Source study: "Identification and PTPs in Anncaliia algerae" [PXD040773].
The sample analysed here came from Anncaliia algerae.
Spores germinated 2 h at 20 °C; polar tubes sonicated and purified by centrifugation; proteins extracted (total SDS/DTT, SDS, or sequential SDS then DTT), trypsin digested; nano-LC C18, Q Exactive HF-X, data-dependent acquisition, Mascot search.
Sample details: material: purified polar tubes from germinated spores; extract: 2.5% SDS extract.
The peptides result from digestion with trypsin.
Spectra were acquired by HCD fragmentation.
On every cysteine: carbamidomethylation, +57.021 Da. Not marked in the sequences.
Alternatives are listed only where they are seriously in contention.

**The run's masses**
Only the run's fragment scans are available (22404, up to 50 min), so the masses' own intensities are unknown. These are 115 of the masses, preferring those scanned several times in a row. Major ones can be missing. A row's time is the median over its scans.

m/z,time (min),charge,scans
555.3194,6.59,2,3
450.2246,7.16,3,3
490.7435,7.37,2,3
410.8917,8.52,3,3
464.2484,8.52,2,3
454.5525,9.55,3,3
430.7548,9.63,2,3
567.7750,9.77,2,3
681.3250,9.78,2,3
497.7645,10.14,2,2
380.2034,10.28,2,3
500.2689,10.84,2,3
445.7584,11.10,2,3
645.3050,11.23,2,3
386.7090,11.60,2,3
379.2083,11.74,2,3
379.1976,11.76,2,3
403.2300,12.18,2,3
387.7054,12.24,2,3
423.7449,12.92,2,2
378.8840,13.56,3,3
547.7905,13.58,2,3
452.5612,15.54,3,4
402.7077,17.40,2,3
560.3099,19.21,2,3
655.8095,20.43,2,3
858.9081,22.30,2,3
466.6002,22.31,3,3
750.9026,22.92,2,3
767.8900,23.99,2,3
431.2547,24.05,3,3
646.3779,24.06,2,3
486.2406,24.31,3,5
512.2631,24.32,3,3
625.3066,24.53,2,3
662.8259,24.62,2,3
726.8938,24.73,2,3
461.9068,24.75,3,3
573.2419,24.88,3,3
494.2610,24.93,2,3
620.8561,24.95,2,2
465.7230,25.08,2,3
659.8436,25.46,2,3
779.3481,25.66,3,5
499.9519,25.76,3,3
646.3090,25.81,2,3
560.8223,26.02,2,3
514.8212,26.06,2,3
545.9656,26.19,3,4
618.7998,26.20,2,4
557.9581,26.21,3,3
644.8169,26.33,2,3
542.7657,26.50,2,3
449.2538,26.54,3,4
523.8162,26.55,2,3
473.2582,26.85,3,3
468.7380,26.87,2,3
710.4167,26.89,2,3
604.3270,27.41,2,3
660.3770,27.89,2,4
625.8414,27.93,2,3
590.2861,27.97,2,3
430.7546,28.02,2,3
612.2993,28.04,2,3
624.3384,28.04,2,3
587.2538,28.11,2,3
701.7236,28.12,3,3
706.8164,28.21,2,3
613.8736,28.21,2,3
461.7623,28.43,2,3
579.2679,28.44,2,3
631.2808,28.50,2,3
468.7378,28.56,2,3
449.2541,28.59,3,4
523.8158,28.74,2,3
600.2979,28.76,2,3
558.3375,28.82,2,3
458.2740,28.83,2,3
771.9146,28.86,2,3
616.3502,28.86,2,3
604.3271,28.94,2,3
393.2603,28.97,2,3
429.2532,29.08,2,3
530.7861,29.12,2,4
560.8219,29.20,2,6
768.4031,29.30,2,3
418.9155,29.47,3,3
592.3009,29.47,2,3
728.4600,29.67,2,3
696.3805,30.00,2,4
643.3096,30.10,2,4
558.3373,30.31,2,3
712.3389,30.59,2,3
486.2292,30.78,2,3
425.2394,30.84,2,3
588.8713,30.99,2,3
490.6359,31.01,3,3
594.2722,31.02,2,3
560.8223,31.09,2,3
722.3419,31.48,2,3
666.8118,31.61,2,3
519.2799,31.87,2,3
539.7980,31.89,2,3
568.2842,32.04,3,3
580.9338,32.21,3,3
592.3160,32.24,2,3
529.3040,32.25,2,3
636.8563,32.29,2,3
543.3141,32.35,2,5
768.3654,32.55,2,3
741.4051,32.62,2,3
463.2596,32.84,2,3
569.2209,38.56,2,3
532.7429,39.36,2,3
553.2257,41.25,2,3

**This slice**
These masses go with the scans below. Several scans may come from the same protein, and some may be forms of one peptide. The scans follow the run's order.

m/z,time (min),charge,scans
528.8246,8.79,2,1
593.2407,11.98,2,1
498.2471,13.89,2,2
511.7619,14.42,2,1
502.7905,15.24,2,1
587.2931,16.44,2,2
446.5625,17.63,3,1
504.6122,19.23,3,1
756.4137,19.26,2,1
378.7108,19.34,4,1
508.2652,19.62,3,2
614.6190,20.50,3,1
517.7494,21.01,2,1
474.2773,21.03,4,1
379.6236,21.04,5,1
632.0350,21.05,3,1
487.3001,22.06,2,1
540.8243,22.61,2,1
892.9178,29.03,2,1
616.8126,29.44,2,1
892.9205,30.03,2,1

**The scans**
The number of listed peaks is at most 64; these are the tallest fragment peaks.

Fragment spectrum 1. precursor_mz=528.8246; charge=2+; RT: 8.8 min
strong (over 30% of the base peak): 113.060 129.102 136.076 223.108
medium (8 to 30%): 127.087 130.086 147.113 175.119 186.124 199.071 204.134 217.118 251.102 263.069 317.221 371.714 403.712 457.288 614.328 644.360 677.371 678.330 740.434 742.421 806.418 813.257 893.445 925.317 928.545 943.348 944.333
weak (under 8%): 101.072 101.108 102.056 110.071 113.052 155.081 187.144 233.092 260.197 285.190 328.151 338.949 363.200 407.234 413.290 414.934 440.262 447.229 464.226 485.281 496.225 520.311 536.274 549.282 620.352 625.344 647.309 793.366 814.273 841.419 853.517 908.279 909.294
Plausible peptides: {"KGVKPTEIGK": 0.99}
Protein: Small ribosomal subunit protein uS15 N-terminal domain-containing protein (H312_01865, A0A059F083)
Peak labels:
  129.102 y1-H2O
  147.113 y1
  644.360 y6
  204.134 y2
  130.086 y1-NH3
  928.545 y9
  317.221 y3
  186.124 b2
  740.434 b7
  285.190 b3
  413.290 b4
  520.311 parent-NH3^2
  853.517 b8
  101.108 a1
  102.056 immonium E

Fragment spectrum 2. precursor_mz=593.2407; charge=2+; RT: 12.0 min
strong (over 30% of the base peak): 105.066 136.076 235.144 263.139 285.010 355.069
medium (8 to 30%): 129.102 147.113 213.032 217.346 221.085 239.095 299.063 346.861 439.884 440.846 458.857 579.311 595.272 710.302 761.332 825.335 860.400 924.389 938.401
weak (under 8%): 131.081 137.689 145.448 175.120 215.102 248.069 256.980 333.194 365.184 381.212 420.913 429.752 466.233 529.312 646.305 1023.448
Plausible peptides: {"SCEDDPTFSK": 0.90}
Protein: aspartate--tRNA ligase (H312_00724, A0A059F3N5)
Peak labels:
  579.311 y5
  129.102 y1-H2O
  147.113 y1
  938.401 y8
  381.212 y3
  248.069 b2

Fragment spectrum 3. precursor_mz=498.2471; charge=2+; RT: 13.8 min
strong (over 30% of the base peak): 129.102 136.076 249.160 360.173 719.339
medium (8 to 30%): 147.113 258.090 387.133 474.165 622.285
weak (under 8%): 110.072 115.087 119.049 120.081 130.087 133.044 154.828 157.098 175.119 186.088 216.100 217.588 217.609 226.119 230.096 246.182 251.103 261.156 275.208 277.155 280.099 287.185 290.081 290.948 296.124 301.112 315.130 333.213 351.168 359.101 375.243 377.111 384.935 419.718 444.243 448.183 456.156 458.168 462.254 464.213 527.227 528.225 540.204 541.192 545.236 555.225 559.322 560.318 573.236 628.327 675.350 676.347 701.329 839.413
Plausible peptides: {"LYPCESVK": 0.99}
Protein: Transitional endoplasmic reticulum ATPase (H312_01968, A0A059F104)
Peak labels:
  136.076 immonium Y
  249.160 a2
  719.339 y6
  360.173 y6^2
  129.102 y1-H2O
  387.133 internal PCE
  258.090 internal PC
  622.285 y5
  147.113 y1
  474.165 internal PCES
  130.087 y1-NH3
  462.254 y4
  277.155 b2
  333.213 y3
  230.096 internal PC-CO
  573.236 internal PCESV
  377.111 internal CES
  290.081 internal CE
  701.329 y6-H2O
  444.243 y4-H2O
  133.044 immonium C(cam)
  359.101 internal CES-H2O
  246.182 y2
  351.168 y6-H2O^2

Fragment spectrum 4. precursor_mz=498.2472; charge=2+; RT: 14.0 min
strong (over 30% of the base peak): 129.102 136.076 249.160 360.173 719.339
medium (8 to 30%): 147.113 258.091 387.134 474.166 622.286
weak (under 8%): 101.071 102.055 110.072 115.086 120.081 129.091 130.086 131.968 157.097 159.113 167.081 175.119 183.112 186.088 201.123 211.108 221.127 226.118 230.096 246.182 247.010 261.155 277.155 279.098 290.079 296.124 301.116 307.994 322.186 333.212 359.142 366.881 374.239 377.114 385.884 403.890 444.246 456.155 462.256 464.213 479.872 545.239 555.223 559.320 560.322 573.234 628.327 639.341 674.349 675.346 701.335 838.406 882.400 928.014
The same precursor as scan 3 and at about the same time. The peaks in common include that scan's b2, y1, y2, y3, y4, y5, y6 and y6^2.
Plausible peptides: {"LYPCESVK": 0.99}
Protein: Transitional endoplasmic reticulum ATPase (H312_01968, A0A059F104)
Peak labels:
  136.076 immonium Y
  249.160 a2
  719.339 y6
  129.102 y1-H2O
  360.173 y6^2
  622.286 y5
  147.113 y1
  387.134 internal PCE
  258.091 internal PC
  474.166 internal PCES
  130.086 y1-NH3
  462.256 y4
  277.155 b2
  333.212 y3
  573.234 internal PCESV
  230.096 internal PC-CO
  377.114 internal CES
  444.246 y4-H2O
  701.335 y6-H2O
  102.055 immonium E
  290.079 internal CE
  246.182 y2
  882.400 y7

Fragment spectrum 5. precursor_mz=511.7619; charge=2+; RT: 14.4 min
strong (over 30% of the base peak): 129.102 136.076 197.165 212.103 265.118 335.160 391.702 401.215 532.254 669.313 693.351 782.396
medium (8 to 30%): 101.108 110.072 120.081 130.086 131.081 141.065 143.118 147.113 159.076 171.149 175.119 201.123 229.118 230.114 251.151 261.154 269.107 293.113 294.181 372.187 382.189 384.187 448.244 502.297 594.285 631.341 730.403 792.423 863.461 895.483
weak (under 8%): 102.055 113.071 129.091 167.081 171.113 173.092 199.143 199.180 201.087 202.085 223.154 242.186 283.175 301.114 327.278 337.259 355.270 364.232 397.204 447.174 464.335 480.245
Plausible peptides: {"YEVEIQNK": 0.98}
Protein: methionine--tRNA ligase (H312_02801, A0A059EXZ3)
Peak labels:
  129.102 y1-H2O
  136.076 immonium Y
  265.118 a2
  147.113 y1
  293.113 b2
  730.403 y6
  130.086 y1-NH3
  372.187 y3-NH3
  631.341 y5
  261.154 y2
  502.297 y4
  101.108 immonium K
  102.055 immonium E

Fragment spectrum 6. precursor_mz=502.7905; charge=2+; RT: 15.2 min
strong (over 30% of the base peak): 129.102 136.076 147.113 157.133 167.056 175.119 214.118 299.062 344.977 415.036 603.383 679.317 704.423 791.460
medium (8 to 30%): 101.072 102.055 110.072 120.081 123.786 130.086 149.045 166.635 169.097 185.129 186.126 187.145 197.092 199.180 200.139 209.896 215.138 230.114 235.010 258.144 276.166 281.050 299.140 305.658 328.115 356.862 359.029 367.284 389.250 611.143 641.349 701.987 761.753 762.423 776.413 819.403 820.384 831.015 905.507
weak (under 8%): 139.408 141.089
Plausible peptides: {"VNSTTILTR": 0.99}
Protein: Transitional endoplasmic reticulum ATPase (H312_01968, A0A059F104)
Peak labels:
  791.460 y7
  175.119 y1
  603.383 y5
  704.423 y6
  214.118 b2
  905.507 y8
  197.092 b2-NH3
  389.250 y3
  276.166 y2
  186.126 a2

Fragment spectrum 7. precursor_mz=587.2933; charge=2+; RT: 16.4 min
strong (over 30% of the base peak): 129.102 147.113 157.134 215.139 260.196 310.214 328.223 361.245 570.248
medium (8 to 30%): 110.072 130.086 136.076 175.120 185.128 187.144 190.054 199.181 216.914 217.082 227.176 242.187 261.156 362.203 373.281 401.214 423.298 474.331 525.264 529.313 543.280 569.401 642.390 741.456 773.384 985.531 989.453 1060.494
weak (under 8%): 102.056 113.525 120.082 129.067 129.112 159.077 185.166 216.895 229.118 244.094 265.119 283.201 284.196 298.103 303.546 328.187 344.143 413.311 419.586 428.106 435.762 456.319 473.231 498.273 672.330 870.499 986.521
Plausible peptides: {"IASETFYTNK": 0.99}
Protein: histidine--tRNA ligase (H312_01197, A0A059F1Z8)
Peak labels:
  129.102 y1-H2O
  147.113 y1
  157.134 a2
  185.128 b2
  362.203 y3
  136.076 immonium Y
  130.086 y1-NH3
  989.453 y8
  261.156 y2
  773.384 y6
  1060.494 y9
  525.264 y4
  120.082 immonium F
  672.330 y5
  102.056 immonium E

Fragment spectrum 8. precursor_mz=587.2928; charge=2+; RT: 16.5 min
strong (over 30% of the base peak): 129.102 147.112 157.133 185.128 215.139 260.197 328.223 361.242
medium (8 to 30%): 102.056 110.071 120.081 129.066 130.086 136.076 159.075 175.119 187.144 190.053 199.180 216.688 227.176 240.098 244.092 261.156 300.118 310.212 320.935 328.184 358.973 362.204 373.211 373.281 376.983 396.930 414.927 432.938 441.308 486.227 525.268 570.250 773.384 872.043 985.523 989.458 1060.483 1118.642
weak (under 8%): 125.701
The same precursor as scan 7 and at about the same time. Shared peaks include that scan's b2, y1, y2, y3, y4, y6 and y8.
Plausible peptides: {"IASETFYTNK": 0.99}
Protein: histidine--tRNA ligase (H312_01197, A0A059F1Z8)
Peak labels:
  129.102 y1-H2O
  157.133 a2
  147.112 y1
  185.128 b2
  989.458 y8
  362.204 y3
  136.076 immonium Y
  261.156 y2
  773.384 y6
  525.268 y4
  130.086 y1-NH3
  102.056 immonium E
  120.081 immonium F
  486.227 y8-H2O^2

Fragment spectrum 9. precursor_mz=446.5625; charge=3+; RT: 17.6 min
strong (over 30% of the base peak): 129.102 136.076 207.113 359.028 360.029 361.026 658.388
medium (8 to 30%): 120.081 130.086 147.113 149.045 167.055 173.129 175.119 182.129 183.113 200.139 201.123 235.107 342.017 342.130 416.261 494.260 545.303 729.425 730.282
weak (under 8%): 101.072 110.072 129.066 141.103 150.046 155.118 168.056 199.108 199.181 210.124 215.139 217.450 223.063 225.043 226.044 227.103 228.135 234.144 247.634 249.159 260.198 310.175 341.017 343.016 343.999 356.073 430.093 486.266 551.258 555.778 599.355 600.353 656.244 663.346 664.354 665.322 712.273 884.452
Plausible peptides: {"QVPEDFKPYSK": 0.99}
Protein: Small ribosomal subunit protein uS15 N-terminal domain-containing protein (H312_01865, A0A059F083)
Peak labels:
  136.076 immonium Y
  129.102 y1-H2O
  200.139 a2
  494.260 y4
  147.113 y1
  130.086 y1-NH3
  120.081 immonium F
  342.130 internal PED
  199.108 y3^2
  555.778 y9^2
  101.072 a1
  234.144 y2
  228.135 b2
  247.634 y4^2
  884.452 y7
  210.124 b2-H2O

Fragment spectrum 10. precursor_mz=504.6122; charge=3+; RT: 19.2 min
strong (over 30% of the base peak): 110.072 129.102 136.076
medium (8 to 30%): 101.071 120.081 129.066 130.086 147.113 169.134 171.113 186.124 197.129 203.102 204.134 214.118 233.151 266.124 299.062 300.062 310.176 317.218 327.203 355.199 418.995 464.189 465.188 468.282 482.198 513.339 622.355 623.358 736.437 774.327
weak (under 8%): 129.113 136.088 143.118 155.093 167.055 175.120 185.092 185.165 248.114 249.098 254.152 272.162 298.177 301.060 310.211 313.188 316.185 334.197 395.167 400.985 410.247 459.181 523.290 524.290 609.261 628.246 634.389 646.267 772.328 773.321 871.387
Plausible peptides: {"DEHGIGYVKPVLGK": 0.99}
Protein: Small ribosomal subunit protein uS15 N-terminal domain-containing protein (H312_01865, A0A059F083)
Peak labels:
  136.076 immonium Y
  129.102 y1-H2O
  110.072 immonium H
  147.113 y1
  513.339 y5
  130.086 y1-NH3
  186.124 y2-H2O
  317.218 y3
  204.134 y2
  310.211 internal PVL
  772.328 b7
  871.387 b8
  609.261 b6

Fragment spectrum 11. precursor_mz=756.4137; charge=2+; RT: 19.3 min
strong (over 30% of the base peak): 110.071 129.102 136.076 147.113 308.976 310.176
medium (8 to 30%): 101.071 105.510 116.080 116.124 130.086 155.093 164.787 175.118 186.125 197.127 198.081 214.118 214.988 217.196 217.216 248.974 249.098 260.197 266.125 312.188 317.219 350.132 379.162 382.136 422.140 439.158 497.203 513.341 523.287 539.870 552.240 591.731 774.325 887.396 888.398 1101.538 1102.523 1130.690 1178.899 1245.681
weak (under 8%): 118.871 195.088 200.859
Same neutral mass as scan 10, in a different charge state and at about the same time. The peaks in common include that scan's y1, y3 and y5.
Plausible peptides: {"DEHGIGYVKPVLGK": 0.90}
Protein: Small ribosomal subunit protein uS15 N-terminal domain-containing protein (H312_01865, A0A059F083)
Peak labels:
  110.071 immonium H
  129.102 y1-H2O
  147.113 y1
  136.076 immonium Y
  439.158 b4
  513.341 y5
  382.136 b3
  130.086 y1-NH3
  317.219 y3
  1130.690 y11
  186.125 y2-H2O
  552.240 b5

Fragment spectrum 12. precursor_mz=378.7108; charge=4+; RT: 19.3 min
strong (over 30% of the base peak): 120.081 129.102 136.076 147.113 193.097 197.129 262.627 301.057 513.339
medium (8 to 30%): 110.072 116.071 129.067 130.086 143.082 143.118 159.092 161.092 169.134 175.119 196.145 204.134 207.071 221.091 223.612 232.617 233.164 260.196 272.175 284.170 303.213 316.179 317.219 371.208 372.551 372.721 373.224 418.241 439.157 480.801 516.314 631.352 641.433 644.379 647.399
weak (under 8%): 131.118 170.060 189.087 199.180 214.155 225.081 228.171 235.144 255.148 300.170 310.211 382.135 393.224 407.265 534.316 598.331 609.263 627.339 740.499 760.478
The same neutral mass as scan 10, in a different charge state and at about the same time. Shared peaks include that scan's b6, y1, y2, y3 and y5.
Plausible peptides: {"DEHGIGYVKPVLGK": 0.99}
Protein: Small ribosomal subunit protein uS15 N-terminal domain-containing protein (H312_01865, A0A059F083)
Peak labels:
  129.102 y1-H2O
  136.076 immonium Y
  513.339 y5
  147.113 y1
  204.134 y2
  317.219 y3
  130.086 y1-NH3
  110.072 immonium H
  439.157 b4
  641.433 y6
  480.801 y9^2
  382.135 b3
  740.499 y7
  609.263 b6
  310.211 internal PVL

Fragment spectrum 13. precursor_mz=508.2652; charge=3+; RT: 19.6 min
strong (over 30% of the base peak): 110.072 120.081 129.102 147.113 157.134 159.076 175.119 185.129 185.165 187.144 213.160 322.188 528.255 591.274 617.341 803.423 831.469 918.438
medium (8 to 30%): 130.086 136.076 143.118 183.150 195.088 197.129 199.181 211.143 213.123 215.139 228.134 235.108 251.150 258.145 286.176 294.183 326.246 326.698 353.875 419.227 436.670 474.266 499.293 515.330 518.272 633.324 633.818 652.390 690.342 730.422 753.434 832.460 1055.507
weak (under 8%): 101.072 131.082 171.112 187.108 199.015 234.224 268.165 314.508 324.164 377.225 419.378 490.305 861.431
Plausible peptides: {"TGVPIHGGCGIGLER": 0.99}
Protein: aspartate--tRNA ligase (H312_00724, A0A059F3N5)
Peak labels:
  528.255 y10^2
  110.072 immonium H
  159.076 b2
  175.119 y1
  918.438 y9
  474.266 y4
  633.324 y12^2
  258.145 b3
  1055.507 y10
  294.183 y5^2
  228.134 internal GIG
  131.082 a2
  861.431 y8

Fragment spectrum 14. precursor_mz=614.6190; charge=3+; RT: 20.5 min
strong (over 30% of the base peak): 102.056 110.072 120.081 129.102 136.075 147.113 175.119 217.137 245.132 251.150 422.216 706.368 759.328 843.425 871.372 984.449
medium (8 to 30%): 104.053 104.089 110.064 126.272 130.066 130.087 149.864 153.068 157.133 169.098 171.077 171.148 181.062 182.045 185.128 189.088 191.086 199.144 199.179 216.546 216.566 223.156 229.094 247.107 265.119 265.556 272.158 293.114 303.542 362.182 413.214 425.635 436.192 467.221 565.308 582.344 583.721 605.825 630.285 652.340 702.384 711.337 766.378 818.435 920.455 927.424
Plausible peptides: {"HLESYEVSMNSSM[+15.9949]IAK": 0.99}
Protein: Transitional endoplasmic reticulum ATPase (H312_01968, A0A059F104)
Peak labels:
  129.102 y1-H2O
  136.075 immonium Y
  110.072 immonium H
  759.328 b6
  147.113 y1
  984.449 y9
  251.150 b2
  102.056 immonium E
  766.378 y7
  630.285 b5
  920.455 y9-CH4SO
  652.340 y6
  130.087 y1-NH3
  104.053 immonium M
  927.424 b8-H2O
  565.308 y5
  223.156 a2
  467.221 b4
  362.182 b3-H2O

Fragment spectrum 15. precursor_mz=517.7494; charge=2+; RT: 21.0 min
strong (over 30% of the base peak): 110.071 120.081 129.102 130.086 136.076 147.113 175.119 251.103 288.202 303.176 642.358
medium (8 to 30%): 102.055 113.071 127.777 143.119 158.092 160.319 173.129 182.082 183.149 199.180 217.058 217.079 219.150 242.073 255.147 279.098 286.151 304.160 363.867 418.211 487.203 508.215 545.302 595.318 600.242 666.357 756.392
Plausible peptides: {"DYNPLEQR": 0.98}
Protein: histidine--tRNA ligase (H312_01197, A0A059F1Z8)
Peak labels:
  642.358 y5
  136.076 immonium Y
  251.103 a2
  175.119 y1
  303.176 y2
  756.392 y6
  545.302 y4
  286.151 y2-NH3
  279.098 b2
  102.055 immonium E
  158.092 y1-NH3

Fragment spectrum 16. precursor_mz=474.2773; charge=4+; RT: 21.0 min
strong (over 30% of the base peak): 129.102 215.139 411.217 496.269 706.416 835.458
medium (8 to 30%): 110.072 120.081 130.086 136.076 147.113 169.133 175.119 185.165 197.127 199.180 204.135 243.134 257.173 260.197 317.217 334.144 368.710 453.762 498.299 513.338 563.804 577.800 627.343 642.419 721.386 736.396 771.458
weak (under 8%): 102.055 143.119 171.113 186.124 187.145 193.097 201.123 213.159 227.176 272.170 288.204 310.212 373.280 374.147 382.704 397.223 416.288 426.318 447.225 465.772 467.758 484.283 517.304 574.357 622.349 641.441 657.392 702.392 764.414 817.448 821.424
Against scan 10, the neutral mass is about 382.27 Da heavier. Shared peaks include that scan's y1, y2, y3 and y5.
Plausible peptides: {"ILRDEHGIGYVKPVLGK": 0.99}
Protein: Small ribosomal subunit protein uS15 N-terminal domain-containing protein (H312_01865, A0A059F083)
Peak labels:
  129.102 y1-H2O
  496.269 b9^2
  411.217 b7^2
  147.113 y1
  136.076 immonium Y
  513.338 y5
  317.217 y3
  199.180 a2
  204.135 y2
  257.173 y5^2
  130.086 y1-NH3
  110.072 immonium H
  498.299 b4
  577.800 b10^2
  627.343 b5
  186.124 y2-H2O
  382.704 b6^2
  467.758 b8^2
  310.212 internal PVL
  102.055 immonium E
  227.176 b2
  821.424 b7
  416.288 y4
  764.414 b6
  641.441 y6

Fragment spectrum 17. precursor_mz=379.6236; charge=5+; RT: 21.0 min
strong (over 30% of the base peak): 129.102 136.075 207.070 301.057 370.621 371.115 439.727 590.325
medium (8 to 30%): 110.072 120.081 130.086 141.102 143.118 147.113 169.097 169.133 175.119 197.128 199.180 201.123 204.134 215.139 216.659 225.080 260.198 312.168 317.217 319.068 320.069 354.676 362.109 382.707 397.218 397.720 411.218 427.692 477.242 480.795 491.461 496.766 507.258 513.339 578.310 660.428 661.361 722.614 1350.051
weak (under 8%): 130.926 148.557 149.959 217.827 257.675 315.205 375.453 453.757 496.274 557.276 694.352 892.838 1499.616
Same neutral mass as scan 16, at another charge and at about the same time. The peaks in common include that scan's b6^2, b7^2, b9^2, y1, y2, y3 and y5.
Plausible peptides: {"ILRDEHGIGYVKPVLGK": 0.99}
Protein: Small ribosomal subunit protein uS15 N-terminal domain-containing protein (H312_01865, A0A059F083)
Peak labels:
  129.102 y1-H2O
  136.075 immonium Y
  130.086 y1-NH3
  513.339 y5
  147.113 y1
  204.134 y2
  411.218 b7^2
  317.217 y3
  110.072 immonium H
  480.795 y9^2
  382.707 b6^2
  199.180 a2
  496.274 b9^2

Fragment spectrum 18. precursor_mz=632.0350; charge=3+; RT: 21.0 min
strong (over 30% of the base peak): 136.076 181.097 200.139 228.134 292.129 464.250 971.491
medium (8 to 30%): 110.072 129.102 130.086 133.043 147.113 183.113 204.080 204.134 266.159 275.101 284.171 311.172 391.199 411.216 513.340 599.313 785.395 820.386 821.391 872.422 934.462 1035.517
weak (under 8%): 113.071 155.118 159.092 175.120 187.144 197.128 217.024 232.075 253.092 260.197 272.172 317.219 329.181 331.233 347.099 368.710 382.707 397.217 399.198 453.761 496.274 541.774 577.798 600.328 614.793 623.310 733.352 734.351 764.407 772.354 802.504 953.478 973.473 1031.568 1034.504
Same neutral mass as scan 17, at another charge and at about the same time. Recurring here: scan 17's b6^2, b7^2, b9^2, y1, y2, y3 and y5.
Plausible peptides: {"ILRDEHGIGYVKPVLGK": 0.99}
Protein: Small ribosomal subunit protein uS15 N-terminal domain-containing protein (H312_01865, A0A059F083)
Peak labels:
  136.076 immonium Y
  228.134 internal GIG
  147.113 y1
  411.216 b7^2
  129.102 y1-H2O
  110.072 immonium H
  130.086 y1-NH3
  513.340 y5
  391.199 internal GIGY
  204.134 y2
  764.407 b6
  496.274 b9^2
  317.219 y3
  382.707 b6^2
  577.798 b10^2

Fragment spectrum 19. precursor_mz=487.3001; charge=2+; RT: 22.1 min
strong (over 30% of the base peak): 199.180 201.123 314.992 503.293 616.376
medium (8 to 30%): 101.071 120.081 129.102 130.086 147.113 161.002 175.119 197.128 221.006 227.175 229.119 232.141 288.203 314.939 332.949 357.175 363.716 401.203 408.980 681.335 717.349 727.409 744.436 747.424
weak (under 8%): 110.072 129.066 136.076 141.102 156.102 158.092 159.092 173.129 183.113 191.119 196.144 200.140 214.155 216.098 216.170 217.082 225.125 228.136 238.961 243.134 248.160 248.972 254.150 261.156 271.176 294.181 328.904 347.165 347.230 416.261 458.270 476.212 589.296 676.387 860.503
Plausible peptides: {"ILASLEVTK": 0.90}
Protein: Transitional endoplasmic reticulum ATPase (H312_01968, A0A059F104)
Peak labels:
  199.180 a2
  747.424 y7
  129.102 y1-H2O
  227.175 b2
  147.113 y1
  130.086 y1-NH3
  860.503 y8
  347.230 y3
  676.387 y6
  248.160 y2

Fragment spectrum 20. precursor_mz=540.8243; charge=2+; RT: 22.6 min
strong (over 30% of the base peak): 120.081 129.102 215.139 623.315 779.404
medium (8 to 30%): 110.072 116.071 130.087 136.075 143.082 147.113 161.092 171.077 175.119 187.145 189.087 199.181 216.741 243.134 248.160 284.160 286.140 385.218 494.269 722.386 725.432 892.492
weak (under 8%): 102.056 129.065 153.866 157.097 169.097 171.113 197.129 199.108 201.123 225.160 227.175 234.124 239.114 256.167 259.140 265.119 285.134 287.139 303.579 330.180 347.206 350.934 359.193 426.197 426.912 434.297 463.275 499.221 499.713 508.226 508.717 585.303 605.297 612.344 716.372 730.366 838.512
Plausible peptides: {"LEILNIHTK": 0.98}
Protein: Transitional endoplasmic reticulum ATPase (H312_01968, A0A059F104)
Peak labels:
  129.102 y1-H2O
  215.139 a2
  243.134 b2
  147.113 y1
  110.072 immonium H
  130.087 y1-NH3
  725.432 y6
  248.160 y2
  385.218 y3
  102.056 immonium E
  838.512 y7
  612.344 y5

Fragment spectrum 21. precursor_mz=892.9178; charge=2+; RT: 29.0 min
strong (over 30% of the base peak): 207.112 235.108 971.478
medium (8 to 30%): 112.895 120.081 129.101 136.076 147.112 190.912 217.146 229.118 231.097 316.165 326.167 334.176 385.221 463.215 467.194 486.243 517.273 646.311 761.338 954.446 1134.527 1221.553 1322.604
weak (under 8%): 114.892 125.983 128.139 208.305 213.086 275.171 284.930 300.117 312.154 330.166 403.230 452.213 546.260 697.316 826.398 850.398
Plausible peptides: {"SFVETSYPLDENQQK": 0.99}
Protein: GOLD domain-containing protein (H312_00660, A0A059F4K4)
Peak labels:
  971.478 y8
  235.108 b2
  207.112 a2
  229.118 internal VE
  334.176 b3
  1221.553 y10
  1134.527 y9
  517.273 y4
  761.338 y6
  463.215 b4
  646.311 y5
  954.446 y8-NH3
  136.076 immonium Y
  486.243 y8^2
  231.097 internal ET
  385.221 y3-H2O
  120.081 immonium F
  147.112 y1
  316.165 b3-H2O
  1322.604 y11
  129.101 y1-H2O
  330.166 internal VET
  697.316 internal PLDENQ
  213.086 internal ET-H2O
  546.260 b5-H2O
  312.154 internal VET-H2O
  275.171 y2
  403.230 y3

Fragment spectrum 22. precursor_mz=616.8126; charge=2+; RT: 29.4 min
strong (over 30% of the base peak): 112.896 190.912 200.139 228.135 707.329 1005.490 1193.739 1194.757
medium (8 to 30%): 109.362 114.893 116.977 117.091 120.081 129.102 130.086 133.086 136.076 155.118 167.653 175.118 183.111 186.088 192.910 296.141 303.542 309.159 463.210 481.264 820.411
Plausible peptides: {"NIGQLPFCQR": 0.98}
Protein: Methionine aminopeptidase, type II (H312_00986, A0A059F2Q0)
Peak labels:
  200.139 a2
  707.329 y5
  1005.490 y8
  228.135 b2
  820.411 y6
  186.088 internal GQ
  120.081 immonium F
  175.118 y1
  463.210 y3

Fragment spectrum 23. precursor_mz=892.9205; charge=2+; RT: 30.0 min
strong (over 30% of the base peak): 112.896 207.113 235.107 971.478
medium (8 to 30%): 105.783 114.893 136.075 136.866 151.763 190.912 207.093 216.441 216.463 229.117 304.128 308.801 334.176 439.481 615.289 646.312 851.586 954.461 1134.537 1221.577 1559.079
Same precursor as scan 21. The peaks in common include that scan's b2, b3, y5, y8, y9 and y10.
Plausible peptides: {"SFVETSYPLDENQQK": 0.90}
Protein: GOLD domain-containing protein (H312_00660, A0A059F4K4)
Peak labels:
  971.478 y8
  235.107 b2
  207.113 a2
  334.176 b3
  229.117 internal VE
  646.312 y5
  136.075 immonium Y
  1134.537 y9
  1221.577 y10
  954.461 y8-NH3

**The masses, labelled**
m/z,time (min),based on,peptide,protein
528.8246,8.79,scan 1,KGVKPTEIGK,Small ribosomal subunit protein uS15 N-terminal domain-containing protein (A0A059F083)
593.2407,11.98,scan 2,SCEDDPTFSK,aspartate--tRNA ligase (A0A059F3N5)
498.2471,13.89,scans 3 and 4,LYPCESVK,Transitional endoplasmic reticulum ATPase (A0A059F104)
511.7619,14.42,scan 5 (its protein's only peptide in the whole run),YEVEIQNK,methionine--tRNA ligase (A0A059EXZ3) (rests on one peptide)
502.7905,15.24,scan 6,VNSTTILTR,Transitional endoplasmic reticulum ATPase (A0A059F104)
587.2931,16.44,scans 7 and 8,IASETFYTNK,histidine--tRNA ligase (A0A059F1Z8)
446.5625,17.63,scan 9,QVPEDFKPYSK,Small ribosomal subunit protein uS15 N-terminal domain-containing protein (A0A059F083)
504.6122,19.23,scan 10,DEHGIGYVKPVLGK,Small ribosomal subunit protein uS15 N-terminal domain-containing protein (A0A059F083)
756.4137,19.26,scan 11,DEHGIGYVKPVLGK,Small ribosomal subunit protein uS15 N-terminal domain-containing protein (A0A059F083)
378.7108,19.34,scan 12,DEHGIGYVKPVLGK,Small ribosomal subunit protein uS15 N-terminal domain-containing protein (A0A059F083)
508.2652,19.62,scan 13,TGVPIHGGCGIGLER,aspartate--tRNA ligase (A0A059F3N5)
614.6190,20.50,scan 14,HLESYEVSMNSSM[+15.9949]IAK,Transitional endoplasmic reticulum ATPase (A0A059F104)
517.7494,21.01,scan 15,DYNPLEQR,histidine--tRNA ligase (A0A059F1Z8)
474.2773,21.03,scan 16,ILRDEHGIGYVKPVLGK,Small ribosomal subunit protein uS15 N-terminal domain-containing protein (A0A059F083)
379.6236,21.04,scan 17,ILRDEHGIGYVKPVLGK,Small ribosomal subunit protein uS15 N-terminal domain-containing protein (A0A059F083)
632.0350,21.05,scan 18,ILRDEHGIGYVKPVLGK,Small ribosomal subunit protein uS15 N-terminal domain-containing protein (A0A059F083)
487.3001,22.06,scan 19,ILASLEVTK,Transitional endoplasmic reticulum ATPase (A0A059F104)
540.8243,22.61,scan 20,LEILNIHTK,Transitional endoplasmic reticulum ATPase (A0A059F104)
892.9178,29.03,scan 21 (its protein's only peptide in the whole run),SFVETSYPLDENQQK,GOLD domain-containing protein (A0A059F4K4) (rests on one peptide)
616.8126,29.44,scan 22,NIGQLPFCQR,"Methionine aminopeptidase, type II (A0A059F2Q0)"
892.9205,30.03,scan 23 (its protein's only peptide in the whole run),SFVETSYPLDENQQK,GOLD domain-containing protein (A0A059F4K4) (rests on one peptide)

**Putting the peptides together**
- Scans 1, 9, 10, 11, 12, 16, 17 and 18: 4 peptides of Small ribosomal subunit protein uS15 N-terminal domain-containing protein (H312_01865, A0A059F083). These scans cover residues 43-69 and 134-144 of its 144 residues.
- Scans 2 and 13: 2 peptides of aspartate--tRNA ligase (H312_00724, A0A059F3N5). These scans cover residues 34-43 and 90-104 of its 130 residues.
- Scans 3, 4, 6, 14, 19 and 20: 5 peptides of Transitional endoplasmic reticulum ATPase (H312_01968, A0A059F104). These scans cover residues 33-48, 102-109, 186-194, 381-389 and 444-452 of its 768 residues.
- Scans 7, 8 and 15: 2 peptides of histidine--tRNA ligase (H312_01197, A0A059F1Z8). These scans cover residues 12-19 and 372-381 of its 437 residues.